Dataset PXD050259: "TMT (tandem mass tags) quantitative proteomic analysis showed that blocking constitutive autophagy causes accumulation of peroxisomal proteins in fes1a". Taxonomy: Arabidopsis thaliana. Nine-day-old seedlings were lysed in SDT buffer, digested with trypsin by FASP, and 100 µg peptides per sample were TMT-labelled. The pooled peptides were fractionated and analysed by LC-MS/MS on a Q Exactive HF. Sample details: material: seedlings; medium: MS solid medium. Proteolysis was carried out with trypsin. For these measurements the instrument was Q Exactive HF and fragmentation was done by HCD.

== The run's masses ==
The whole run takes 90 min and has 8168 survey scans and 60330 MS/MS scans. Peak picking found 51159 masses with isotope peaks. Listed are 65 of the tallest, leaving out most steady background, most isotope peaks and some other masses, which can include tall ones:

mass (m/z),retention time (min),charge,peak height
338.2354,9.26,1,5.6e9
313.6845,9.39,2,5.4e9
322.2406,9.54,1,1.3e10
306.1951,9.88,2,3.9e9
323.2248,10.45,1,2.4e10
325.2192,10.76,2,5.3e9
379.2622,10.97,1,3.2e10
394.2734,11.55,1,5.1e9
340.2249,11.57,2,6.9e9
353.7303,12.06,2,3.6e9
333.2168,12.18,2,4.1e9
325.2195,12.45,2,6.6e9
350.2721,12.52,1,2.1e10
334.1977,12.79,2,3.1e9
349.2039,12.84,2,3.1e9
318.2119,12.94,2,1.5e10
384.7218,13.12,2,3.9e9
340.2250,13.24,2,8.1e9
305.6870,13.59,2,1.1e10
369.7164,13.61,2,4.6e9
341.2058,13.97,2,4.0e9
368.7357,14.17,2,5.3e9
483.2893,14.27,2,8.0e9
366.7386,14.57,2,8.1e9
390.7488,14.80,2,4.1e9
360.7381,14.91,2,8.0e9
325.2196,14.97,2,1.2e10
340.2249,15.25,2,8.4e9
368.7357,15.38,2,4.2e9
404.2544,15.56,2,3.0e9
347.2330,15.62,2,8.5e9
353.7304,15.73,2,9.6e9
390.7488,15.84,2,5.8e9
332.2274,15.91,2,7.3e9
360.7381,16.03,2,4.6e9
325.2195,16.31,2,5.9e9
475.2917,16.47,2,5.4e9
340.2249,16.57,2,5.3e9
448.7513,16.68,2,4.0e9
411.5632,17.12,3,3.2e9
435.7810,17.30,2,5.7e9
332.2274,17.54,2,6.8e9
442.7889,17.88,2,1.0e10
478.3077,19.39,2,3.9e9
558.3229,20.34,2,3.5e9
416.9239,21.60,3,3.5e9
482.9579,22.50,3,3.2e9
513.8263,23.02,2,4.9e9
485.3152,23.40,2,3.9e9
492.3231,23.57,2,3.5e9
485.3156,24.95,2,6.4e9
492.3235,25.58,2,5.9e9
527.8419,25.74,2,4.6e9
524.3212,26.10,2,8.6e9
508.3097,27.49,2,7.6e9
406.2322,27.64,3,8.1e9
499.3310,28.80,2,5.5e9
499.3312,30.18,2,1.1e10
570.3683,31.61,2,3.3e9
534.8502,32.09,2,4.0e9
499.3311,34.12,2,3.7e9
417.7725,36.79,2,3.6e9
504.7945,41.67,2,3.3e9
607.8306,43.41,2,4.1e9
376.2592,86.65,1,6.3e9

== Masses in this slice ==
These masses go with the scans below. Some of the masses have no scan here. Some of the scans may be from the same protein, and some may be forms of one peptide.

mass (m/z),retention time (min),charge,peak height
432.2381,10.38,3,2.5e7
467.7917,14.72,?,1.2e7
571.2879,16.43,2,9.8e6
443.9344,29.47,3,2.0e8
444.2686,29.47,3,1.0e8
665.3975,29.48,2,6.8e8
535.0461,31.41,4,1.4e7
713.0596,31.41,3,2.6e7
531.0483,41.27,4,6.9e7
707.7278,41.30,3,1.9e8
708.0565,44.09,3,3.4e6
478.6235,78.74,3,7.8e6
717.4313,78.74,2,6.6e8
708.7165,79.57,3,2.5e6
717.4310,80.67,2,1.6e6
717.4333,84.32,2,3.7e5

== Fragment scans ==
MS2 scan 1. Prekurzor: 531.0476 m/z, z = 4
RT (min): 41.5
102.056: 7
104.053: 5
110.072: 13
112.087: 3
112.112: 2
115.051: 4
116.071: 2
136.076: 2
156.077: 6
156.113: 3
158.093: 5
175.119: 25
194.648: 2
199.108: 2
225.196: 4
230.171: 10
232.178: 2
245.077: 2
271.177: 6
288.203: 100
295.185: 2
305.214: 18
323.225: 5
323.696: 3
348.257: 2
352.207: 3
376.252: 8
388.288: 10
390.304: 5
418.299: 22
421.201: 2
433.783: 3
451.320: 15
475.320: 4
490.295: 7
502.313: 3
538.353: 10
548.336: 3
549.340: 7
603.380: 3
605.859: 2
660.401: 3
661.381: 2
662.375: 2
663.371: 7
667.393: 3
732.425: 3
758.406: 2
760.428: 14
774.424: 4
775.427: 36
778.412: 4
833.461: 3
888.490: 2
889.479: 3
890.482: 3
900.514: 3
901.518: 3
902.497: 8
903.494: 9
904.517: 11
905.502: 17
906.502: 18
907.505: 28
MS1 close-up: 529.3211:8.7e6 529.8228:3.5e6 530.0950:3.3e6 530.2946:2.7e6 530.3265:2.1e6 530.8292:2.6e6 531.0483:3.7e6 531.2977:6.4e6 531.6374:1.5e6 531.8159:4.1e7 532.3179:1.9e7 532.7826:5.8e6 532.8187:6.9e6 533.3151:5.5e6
Peaks accounted for: 451.320 [y1 +K[TMTpro]], 538.353 [y2 +S], 667.393 [y3 +E], 418.299 [b1 +[TMTpro]-I], 549.340 [b2 +M], 778.412 [b4 +ND], 605.859 [b5²⁺ +K[TMTpro]], 390.304 [a1], 102.056 [E immonium], 104.053 [M immonium], 305.214 [intact tag]
Match: [TMTpro]-IMNDK[TMTpro]DEESK[TMTpro]
Conf.: 99%

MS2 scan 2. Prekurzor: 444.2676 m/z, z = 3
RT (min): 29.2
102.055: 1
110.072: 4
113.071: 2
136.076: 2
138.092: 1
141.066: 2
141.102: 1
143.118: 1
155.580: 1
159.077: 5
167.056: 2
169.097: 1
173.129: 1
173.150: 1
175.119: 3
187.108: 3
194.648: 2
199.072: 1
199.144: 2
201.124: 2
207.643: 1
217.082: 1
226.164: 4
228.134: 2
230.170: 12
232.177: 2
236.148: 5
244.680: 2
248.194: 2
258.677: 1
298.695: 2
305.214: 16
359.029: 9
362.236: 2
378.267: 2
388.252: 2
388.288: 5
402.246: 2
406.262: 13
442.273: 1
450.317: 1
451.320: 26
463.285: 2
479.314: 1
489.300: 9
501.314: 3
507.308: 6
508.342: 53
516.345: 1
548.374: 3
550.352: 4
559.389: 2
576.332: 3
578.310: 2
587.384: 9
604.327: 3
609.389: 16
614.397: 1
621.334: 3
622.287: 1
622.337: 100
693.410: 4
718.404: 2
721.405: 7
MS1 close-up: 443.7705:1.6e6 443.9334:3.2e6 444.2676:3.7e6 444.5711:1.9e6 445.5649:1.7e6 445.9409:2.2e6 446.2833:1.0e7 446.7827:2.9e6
Peaks accounted for: 451.320 [y1 +K[TMTpro]], 226.164 [y1²⁺], 508.342 [y2 +G], 609.389 [y3 +T], 406.262 [b1 +[TMTpro]-T], 507.308 [b2 +T], 622.337 [b3 +D], 721.405 [b4 +V], 489.300 [b2-H2O], 604.327 [b3-H2O], 378.267 [a1], 479.314 [a2], 693.410 [a4], 141.066 [TG-H2O internal], 159.077 [TG internal], 173.129 [VT-CO internal], 199.072 [TD-H2O internal], 201.124 [VT internal], 217.082 [TD internal], 305.214 [intact tag]
Match: [TMTpro]-TTDVTGK[TMTpro] via the M+1 peak
Conf.: 99%

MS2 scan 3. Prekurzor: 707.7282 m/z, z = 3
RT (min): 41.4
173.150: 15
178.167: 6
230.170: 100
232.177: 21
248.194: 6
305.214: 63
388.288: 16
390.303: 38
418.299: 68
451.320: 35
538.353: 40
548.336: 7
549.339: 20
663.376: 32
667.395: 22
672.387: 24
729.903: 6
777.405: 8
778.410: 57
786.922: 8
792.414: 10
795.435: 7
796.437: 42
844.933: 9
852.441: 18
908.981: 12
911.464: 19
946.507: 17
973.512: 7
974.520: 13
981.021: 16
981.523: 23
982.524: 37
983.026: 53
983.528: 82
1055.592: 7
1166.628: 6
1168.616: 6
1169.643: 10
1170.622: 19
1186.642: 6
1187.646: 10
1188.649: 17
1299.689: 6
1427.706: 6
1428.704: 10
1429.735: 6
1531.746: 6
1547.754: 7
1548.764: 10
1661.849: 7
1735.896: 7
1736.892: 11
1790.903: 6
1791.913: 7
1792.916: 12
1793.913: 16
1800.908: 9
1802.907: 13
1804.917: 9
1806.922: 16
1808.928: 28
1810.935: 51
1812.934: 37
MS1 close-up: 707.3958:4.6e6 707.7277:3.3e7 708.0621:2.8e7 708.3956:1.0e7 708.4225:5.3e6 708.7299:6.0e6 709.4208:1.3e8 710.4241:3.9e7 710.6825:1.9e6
The same neutral mass as scan 1, at another charge and at about the same time. The peaks in common include that scan's b1, b2, b4, y1, y2 and y3.
Peaks accounted for: 451.320 [y1 +K[TMTpro]], 538.353 [y2 +S], 667.395 [y3 +E], 796.437 [y4 +E], 911.464 [y5 +D], 672.387 [y6²⁺ +K[TMTpro]], 729.903 [y7²⁺ +D], 786.922 [y8²⁺ +N], 852.441 [y9²⁺ +M], 418.299 [b1 +[TMTpro]-I], 549.339 [b2 +M], 663.376 [b3 +N], 778.410 [b4 +D], 792.414 [b8²⁺], 390.303 [a1], 777.405 [NDK[TMTpro]D internal], 305.214 [intact tag]
Match: [TMTpro]-IMNDK[TMTpro]DEESK[TMTpro]
Conf.: 99%

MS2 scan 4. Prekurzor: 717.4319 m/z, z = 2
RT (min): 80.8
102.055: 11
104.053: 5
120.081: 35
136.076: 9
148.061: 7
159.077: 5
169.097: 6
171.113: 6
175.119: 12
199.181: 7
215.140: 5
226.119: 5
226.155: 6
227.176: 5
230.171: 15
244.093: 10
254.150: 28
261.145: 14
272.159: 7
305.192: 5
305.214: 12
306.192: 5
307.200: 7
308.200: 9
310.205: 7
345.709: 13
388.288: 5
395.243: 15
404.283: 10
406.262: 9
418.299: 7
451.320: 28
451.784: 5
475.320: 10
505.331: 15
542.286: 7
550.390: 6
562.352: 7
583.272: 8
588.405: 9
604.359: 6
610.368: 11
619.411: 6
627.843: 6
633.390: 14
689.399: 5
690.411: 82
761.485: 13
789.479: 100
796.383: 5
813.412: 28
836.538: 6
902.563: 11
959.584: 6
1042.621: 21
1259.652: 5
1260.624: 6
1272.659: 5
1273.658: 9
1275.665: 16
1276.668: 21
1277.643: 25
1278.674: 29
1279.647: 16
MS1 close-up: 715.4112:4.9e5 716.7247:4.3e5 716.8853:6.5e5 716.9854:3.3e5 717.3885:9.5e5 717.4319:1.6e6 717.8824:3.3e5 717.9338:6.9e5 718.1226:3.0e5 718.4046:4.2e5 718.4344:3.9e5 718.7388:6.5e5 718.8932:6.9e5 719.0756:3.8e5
Peaks accounted for: 148.061 [y1 +E], 261.145 [y2 +L], 406.262 [b1 +[TMTpro]-T], 505.331 [b2 +V], 562.352 [b3 +G], 633.390 [b4 +A], 690.411 [b5 +G], 789.479 [b6 +V], 902.563 [b7 +I], 959.584 [b8 +G], 1042.621 [b9-H2O], 761.485 [a6], 254.150 [IGT-H2O internal], 272.159 [IGT internal], 102.055 [E immonium], 305.214 [intact tag]
Match: [TMTpro]-TVGAGVIGTILE
Conf.: 99%

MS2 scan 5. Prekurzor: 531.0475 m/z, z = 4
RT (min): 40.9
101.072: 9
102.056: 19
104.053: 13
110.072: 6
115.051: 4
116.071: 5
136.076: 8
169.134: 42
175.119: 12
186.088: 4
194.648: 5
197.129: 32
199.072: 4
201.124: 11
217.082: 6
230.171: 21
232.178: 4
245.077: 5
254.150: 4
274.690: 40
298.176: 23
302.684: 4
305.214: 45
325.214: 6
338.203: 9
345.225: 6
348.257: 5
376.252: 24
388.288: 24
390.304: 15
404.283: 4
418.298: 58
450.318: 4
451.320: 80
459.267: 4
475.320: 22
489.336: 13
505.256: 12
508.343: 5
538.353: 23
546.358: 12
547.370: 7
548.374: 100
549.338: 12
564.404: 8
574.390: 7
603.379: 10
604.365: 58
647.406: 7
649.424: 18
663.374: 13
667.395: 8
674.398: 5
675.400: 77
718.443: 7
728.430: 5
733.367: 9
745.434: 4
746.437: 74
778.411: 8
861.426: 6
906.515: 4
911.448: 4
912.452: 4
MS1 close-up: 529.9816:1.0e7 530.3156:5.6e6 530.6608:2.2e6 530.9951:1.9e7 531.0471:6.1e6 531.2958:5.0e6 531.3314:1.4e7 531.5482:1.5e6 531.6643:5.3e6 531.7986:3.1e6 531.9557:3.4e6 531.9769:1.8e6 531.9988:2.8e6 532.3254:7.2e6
The same precursor as scan 1. The peaks in common include that scan's b1, b2, b4, y1, y2 and y3.
Peaks accounted for: 451.320 [y1 +K[TMTpro]], 538.353 [y2 +S], 667.395 [y3 +E], 418.298 [b1 +[TMTpro]-I], 549.338 [b2 +M], 778.411 [b4 +ND], 390.304 [a1], 102.056 [E immonium], 104.053 [M immonium], 305.214 [intact tag]
Match: [TMTpro]-IMNDK[TMTpro]DEESK[TMTpro]
Conf.: 99%
Looks chimeric with: [TMTpro]-AVEAAPVTPK[TMTpro] (3+, m/z 531.00): 475.320 [b2], 548.374 [y2], 604.365 [b3], 649.424 [y3], 675.400 [b4], 746.437 [b5]

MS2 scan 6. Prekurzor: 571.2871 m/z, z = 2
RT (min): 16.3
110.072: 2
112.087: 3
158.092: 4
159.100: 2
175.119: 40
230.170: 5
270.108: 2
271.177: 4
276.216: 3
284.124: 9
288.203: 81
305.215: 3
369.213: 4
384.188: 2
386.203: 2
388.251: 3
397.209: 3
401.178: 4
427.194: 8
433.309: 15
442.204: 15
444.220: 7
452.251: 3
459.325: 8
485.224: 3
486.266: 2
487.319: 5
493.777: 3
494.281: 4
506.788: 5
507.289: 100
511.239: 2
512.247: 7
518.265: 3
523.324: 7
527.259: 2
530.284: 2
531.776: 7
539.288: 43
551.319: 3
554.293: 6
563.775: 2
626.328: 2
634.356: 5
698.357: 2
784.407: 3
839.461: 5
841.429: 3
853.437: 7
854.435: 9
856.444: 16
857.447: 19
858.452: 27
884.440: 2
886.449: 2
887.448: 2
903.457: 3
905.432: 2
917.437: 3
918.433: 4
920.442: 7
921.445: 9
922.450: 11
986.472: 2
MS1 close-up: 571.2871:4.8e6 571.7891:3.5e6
Peaks accounted for: 175.119 [y1 +R], 444.220 [y4 +PGD], 452.251 [b1 +[TMTpro]-M[Oxidation]], 551.319 [b2 +V], 698.357 [b3 +M[Oxidation]], 158.092 [y1-NH3], 427.194 [y4-NH3], 527.259 [y5-CH4SO], 626.328 [y6-CH4SO], 487.319 [b2-CH4SO], 634.356 [b3-CH4SO], 903.457 [b6-CH4SO], 523.324 [a2], 539.288 [parent-CH4SO²⁺], 112.087 [R-NH3 immonium], 305.215 [intact tag]
Match: [TMTpro]-M[Oxidation]VM[Oxidation]PGDR
Conf.: 90%

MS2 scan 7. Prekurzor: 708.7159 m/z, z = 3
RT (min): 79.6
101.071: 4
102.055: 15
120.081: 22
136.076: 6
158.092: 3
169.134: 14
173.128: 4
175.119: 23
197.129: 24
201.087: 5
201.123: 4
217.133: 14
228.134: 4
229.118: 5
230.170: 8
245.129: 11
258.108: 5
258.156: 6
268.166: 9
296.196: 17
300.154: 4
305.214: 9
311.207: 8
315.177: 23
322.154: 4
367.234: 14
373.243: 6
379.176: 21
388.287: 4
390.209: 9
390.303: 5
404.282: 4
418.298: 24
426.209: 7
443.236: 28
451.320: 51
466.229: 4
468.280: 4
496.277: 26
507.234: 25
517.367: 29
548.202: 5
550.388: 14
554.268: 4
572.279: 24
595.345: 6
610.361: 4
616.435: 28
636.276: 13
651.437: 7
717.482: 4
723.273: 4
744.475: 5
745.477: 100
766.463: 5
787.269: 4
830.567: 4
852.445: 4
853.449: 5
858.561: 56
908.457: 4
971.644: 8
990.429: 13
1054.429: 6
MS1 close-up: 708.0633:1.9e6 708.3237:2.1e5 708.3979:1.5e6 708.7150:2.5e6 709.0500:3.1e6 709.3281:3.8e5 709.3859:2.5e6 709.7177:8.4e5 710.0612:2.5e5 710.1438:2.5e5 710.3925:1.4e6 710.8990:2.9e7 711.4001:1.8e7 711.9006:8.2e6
Peaks accounted for: 175.119 [y1 +R], 322.154 [y2 +M[Oxidation]], 379.176 [y3 +G], 507.234 [y4 +Q], 636.276 [y5 +E], 787.269 [y6 +C[Trioxidation]], 1054.429 [y9 +PVA], 418.298 [b1 +[TMTpro]-I], 517.367 [b2 +V], 616.435 [b3 +V], 745.477 [b4 +E], 858.561 [b5 +L], 971.644 [b6 +I], 158.092 [y1-NH3], 258.156 [y2-CH4SO], 315.177 [y3-CH4SO], 443.236 [y4-CH4SO], 572.279 [y5-CH4SO], 723.273 [y6-CH4SO], 990.429 [y9-CH4SO], 390.303 [a1], 717.482 [a4], 830.567 [a5], 169.134 [VP-CO internal], 197.129 [VP internal], 201.123 [VE-CO internal], 229.118 [VE internal], 258.108 [EQ internal], 268.166 [PVA internal], 296.196 [VPV internal], 367.234 [VPVA internal], 548.202 [PVAC[Trioxidation]E internal], 101.071 [Q immonium], 102.055 [E immonium], 305.214 [intact tag]
Match: [TMTpro]-IVVELIVPVAC[Trioxidation]EQGM[Oxidation]R
Conf.: 90%

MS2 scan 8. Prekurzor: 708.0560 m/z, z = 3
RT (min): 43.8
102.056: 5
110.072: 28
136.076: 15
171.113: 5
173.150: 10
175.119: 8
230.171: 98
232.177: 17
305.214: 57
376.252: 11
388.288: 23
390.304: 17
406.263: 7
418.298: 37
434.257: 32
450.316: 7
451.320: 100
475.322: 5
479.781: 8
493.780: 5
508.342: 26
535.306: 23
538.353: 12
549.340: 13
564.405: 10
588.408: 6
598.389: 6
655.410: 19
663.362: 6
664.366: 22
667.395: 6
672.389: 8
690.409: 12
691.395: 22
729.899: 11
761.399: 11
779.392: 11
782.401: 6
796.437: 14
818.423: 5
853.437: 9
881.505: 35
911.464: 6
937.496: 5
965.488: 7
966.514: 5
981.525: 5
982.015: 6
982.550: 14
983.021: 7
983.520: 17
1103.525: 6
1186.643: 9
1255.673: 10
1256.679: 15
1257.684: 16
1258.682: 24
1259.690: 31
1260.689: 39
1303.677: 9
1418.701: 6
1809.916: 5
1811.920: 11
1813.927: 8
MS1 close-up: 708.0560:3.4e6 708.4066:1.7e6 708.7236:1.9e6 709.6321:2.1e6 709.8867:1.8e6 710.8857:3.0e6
Relative to scan 3, the neutral mass is about 0.98 Da heavier. Recurring here: scan 3's b2, y1, y2, y3, y4, y5, y6²⁺ and y7²⁺. Shifted by that mass: scan 3's b3 to 664.366, b4 to 779.392.
Peaks accounted for: 451.320 [y1 +K[TMTpro]], 538.353 [y2 +S], 667.395 [y3 +E], 796.437 [y4 +E], 911.464 [y5 +D], 672.389 [y6²⁺ +K[TMTpro]], 729.899 [y7²⁺ +D], 418.298 [b1 +[TMTpro]-I], 549.340 [b2 +M], 664.366 [b3 +N[Deamidated]], 779.392 [b4 +D], 390.304 [a1], 663.362 [N[Deamidated]DK[TMTpro] internal], 102.056 [E immonium], 305.214 [intact tag]
Match: [TMTpro]-IMN[Deamidated]DK[TMTpro]DEESK[TMTpro]
Conf.: 99%

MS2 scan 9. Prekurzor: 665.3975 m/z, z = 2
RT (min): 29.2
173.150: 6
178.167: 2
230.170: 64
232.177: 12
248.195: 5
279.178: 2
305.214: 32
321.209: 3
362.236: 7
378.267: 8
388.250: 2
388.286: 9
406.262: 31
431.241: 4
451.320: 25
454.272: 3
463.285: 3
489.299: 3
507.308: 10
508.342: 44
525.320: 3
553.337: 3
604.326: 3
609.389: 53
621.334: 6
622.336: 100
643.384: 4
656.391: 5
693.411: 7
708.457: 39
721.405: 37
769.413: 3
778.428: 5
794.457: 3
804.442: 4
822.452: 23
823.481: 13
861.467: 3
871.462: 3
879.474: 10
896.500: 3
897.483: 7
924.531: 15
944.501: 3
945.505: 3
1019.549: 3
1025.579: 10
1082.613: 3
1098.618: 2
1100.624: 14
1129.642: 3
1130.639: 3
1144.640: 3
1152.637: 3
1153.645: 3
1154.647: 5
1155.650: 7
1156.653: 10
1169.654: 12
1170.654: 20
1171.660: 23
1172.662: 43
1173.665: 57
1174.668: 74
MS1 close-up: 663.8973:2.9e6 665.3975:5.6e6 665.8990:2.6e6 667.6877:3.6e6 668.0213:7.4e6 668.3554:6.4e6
Peaks accounted for: 451.320 [y1 +K[TMTpro]], 508.342 [y2 +G], 609.389 [y3 +T], 708.457 [y4 +V], 823.481 [y5 +D], 924.531 [y6 +T], 406.262 [b1 +[TMTpro]-T], 507.308 [b2 +T], 622.336 [b3 +D], 721.405 [b4 +V], 822.452 [b5 +T], 879.474 [b6 +G], 489.299 [b2-H2O], 604.326 [b3-H2O], 804.442 [b5-H2O], 861.467 [b6-H2O], 378.267 [a1], 693.411 [a4], 794.457 [a5], 656.391 [parent-H2O²⁺], 305.214 [intact tag]
Match: [TMTpro]-TTDVTGK[TMTpro]
Conf.: 99%

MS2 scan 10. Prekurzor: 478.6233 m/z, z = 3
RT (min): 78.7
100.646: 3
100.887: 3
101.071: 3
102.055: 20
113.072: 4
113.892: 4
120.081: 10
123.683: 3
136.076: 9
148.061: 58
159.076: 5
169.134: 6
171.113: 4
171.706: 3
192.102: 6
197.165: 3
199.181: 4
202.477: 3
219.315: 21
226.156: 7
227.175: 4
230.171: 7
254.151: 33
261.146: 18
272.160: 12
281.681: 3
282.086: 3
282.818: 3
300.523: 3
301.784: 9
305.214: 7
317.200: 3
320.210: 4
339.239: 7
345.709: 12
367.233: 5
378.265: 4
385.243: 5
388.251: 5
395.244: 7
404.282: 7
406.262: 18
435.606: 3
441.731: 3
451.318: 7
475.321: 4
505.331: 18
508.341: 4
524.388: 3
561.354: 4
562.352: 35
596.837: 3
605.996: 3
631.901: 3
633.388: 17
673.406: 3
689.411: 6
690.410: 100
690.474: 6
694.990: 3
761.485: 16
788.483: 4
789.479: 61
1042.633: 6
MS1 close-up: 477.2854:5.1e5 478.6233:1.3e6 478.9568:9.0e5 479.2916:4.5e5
The same neutral mass as scan 4, in a different charge state, but 2 min earlier. Shared peaks include scan 4's b1, b2, b3, b4, b5, b6, y1 and y2.
Peaks accounted for: 148.061 [y1 +E], 261.146 [y2 +L], 406.262 [b1 +[TMTpro]-T], 505.331 [b2 +V], 562.352 [b3 +G], 633.388 [b4 +A], 690.410 [b5 +G], 789.479 [b6 +V], 378.265 [a1], 761.485 [a6], 159.076 [GT internal], 171.113 [IG internal], 199.181 [IL-CO internal], 227.175 [IL internal], 254.151 [IGT-H2O internal], 272.160 [IGT internal], 385.243 [IGTI internal], 102.055 [E immonium], 305.214 [intact tag]
Match: [TMTpro]-TVGAGVIGTILE
Conf.: 99%

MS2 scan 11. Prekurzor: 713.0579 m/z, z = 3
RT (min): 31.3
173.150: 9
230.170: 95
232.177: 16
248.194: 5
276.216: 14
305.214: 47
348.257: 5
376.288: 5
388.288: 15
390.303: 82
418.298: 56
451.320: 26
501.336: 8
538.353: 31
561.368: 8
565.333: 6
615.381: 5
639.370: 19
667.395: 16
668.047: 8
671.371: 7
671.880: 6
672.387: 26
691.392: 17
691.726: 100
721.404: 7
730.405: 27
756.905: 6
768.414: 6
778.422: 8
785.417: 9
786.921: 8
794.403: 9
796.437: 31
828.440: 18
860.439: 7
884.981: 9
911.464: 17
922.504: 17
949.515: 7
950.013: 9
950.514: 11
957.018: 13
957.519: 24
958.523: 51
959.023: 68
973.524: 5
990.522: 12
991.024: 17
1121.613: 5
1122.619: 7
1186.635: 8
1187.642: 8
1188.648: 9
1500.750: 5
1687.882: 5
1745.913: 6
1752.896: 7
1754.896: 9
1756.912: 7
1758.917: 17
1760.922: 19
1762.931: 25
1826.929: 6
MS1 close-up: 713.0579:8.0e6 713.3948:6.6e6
Against scan 3, this peptide measures about 15.99 Da heavier. Shared peaks include scan 3's b1, y1, y2, y3, y4, y5, y6²⁺ and y8²⁺. Moved by the same mass, divided by the ion's charge: scan 3's b2 to 565.333, b4 to 794.403, y9²⁺ to 860.439.
Peaks accounted for: 451.320 [y1 +K[TMTpro]], 538.353 [y2 +S], 667.395 [y3 +E], 796.437 [y4 +E], 911.464 [y5 +D], 672.387 [y6²⁺ +K[TMTpro]], 786.921 [y8²⁺ +ND], 860.439 [y9²⁺ +M[Oxidation]], 418.298 [b1 +[TMTpro]-I], 565.333 [b2 +M[Oxidation]], 794.403 [b4 +ND], 671.371 [b6²⁺ +K[TMTpro]D], 778.422 [y4-H2O], 828.440 [y9-CH4SO²⁺], 501.336 [b2-CH4SO], 615.381 [b3-CH4SO], 730.405 [b4-CH4SO], 390.303 [a1], 691.726 [parent-CH4SO³⁺], 305.214 [intact tag]
Match: [TMTpro]-IM[Oxidation]NDK[TMTpro]DEESK[TMTpro]
Conf.: 99%

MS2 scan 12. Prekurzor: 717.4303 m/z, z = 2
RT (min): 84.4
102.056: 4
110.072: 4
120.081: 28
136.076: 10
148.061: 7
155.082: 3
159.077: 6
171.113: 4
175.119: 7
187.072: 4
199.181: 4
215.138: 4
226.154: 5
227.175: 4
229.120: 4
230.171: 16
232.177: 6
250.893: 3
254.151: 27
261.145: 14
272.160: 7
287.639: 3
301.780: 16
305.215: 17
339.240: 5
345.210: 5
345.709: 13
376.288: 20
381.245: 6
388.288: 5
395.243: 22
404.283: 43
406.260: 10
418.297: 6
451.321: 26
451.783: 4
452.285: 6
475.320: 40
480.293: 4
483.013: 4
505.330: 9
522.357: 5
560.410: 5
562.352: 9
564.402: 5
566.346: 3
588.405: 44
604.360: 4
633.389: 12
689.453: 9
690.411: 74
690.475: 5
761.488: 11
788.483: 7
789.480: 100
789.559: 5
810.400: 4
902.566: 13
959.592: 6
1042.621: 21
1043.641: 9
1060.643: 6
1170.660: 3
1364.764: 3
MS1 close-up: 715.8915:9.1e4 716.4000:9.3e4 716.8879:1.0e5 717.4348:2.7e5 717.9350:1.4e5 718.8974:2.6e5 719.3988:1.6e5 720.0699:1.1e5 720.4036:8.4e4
The same neutral mass as scan 10, in a different charge state, but 6 min later. The peaks in common include scan 10's b1, b2, b3, b4, b5, b6, y1 and y2.
Peaks accounted for: 148.061 [y1 +E], 261.145 [y2 +L], 406.260 [b1 +[TMTpro]-T], 505.330 [b2 +V], 562.352 [b3 +G], 633.389 [b4 +A], 690.411 [b5 +G], 789.480 [b6 +V], 902.566 [b7 +I], 959.592 [b8 +G], 1060.643 [b9 +T], 1042.621 [b9-H2O], 761.488 [a6], 254.151 [IGT-H2O internal], 272.160 [IGT internal], 102.056 [E immonium], 305.215 [intact tag]
Match: [TMTpro]-TVGAGVIGTILE
Conf.: 99%

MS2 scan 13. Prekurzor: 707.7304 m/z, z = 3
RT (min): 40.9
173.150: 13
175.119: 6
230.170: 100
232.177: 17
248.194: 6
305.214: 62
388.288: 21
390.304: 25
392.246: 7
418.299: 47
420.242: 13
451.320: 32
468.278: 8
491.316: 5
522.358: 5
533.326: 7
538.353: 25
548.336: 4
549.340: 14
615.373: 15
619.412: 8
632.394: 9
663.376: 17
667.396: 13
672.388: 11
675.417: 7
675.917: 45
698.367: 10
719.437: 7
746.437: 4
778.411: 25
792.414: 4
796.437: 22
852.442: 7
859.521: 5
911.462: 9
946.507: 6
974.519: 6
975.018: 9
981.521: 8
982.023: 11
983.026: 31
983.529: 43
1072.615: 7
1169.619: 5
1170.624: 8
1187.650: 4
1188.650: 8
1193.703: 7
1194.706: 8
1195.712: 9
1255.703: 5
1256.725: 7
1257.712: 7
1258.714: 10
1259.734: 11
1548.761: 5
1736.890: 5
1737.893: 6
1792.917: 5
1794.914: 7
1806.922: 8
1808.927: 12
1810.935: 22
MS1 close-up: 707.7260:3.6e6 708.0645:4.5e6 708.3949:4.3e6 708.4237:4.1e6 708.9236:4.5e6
Same precursor as scan 3. Recurring here: that scan's b8²⁺, y1, y2, y3, y4, y5, y6²⁺ and y9²⁺.
Peaks accounted for: 451.320 [y1 +K[TMTpro]], 538.353 [y2 +S], 667.396 [y3 +E], 796.437 [y4 +E], 911.462 [y5 +D], 672.388 [y6²⁺ +K[TMTpro]], 852.442 [y9²⁺ +MND], 418.299 [b1 +[TMTpro]-I], 549.340 [b2 +M], 663.376 [b3 +N], 778.411 [b4 +D], 792.414 [b8²⁺], 390.304 [a1], 305.214 [intact tag]
Match: [TMTpro]-IMNDK[TMTpro]DEESK[TMTpro]
Conf.: 99%

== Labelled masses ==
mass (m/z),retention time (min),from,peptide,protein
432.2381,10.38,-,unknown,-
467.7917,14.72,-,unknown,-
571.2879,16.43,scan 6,[TMTpro]-M[Oxidation]VM[Oxidation]PGDR,TUFA
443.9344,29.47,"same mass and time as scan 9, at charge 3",[TMTpro]-TTDVTGK[TMTpro],TUFA
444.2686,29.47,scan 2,[TMTpro]-TTDVTGK[TMTpro] via the M+1 peak,TUFA
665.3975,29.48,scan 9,[TMTpro]-TTDVTGK[TMTpro],TUFA
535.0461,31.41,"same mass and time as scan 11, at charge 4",[TMTpro]-IM[Oxidation]NDK[TMTpro]DEESK[TMTpro],TUFA
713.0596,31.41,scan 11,[TMTpro]-IM[Oxidation]NDK[TMTpro]DEESK[TMTpro],TUFA
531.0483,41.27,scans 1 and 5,[TMTpro]-IMNDK[TMTpro]DEESK[TMTpro],TUFA
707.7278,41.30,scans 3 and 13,[TMTpro]-IMNDK[TMTpro]DEESK[TMTpro],TUFA
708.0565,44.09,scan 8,[TMTpro]-IMN[Deamidated]DK[TMTpro]DEESK[TMTpro],TUFA
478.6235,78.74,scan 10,[TMTpro]-TVGAGVIGTILE,TUFA
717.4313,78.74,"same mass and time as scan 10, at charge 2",[TMTpro]-TVGAGVIGTILE,TUFA
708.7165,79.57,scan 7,[TMTpro]-IVVELIVPVAC[Trioxidation]EQGM[Oxidation]R,TUFA
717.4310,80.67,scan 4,[TMTpro]-TVGAGVIGTILE,TUFA
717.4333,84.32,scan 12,[TMTpro]-TVGAGVIGTILE,TUFA

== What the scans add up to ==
- Scans 1, 2, 3, 4, 5, 6, 7, 8, 9, 10, 11, 12 and 13: 5 peptides of Elongation factor Tu, chloroplastic (TUFA, P17745). These scans cover residues 412-418, 422-438, 441-456 and 465-476 of its 476 residues.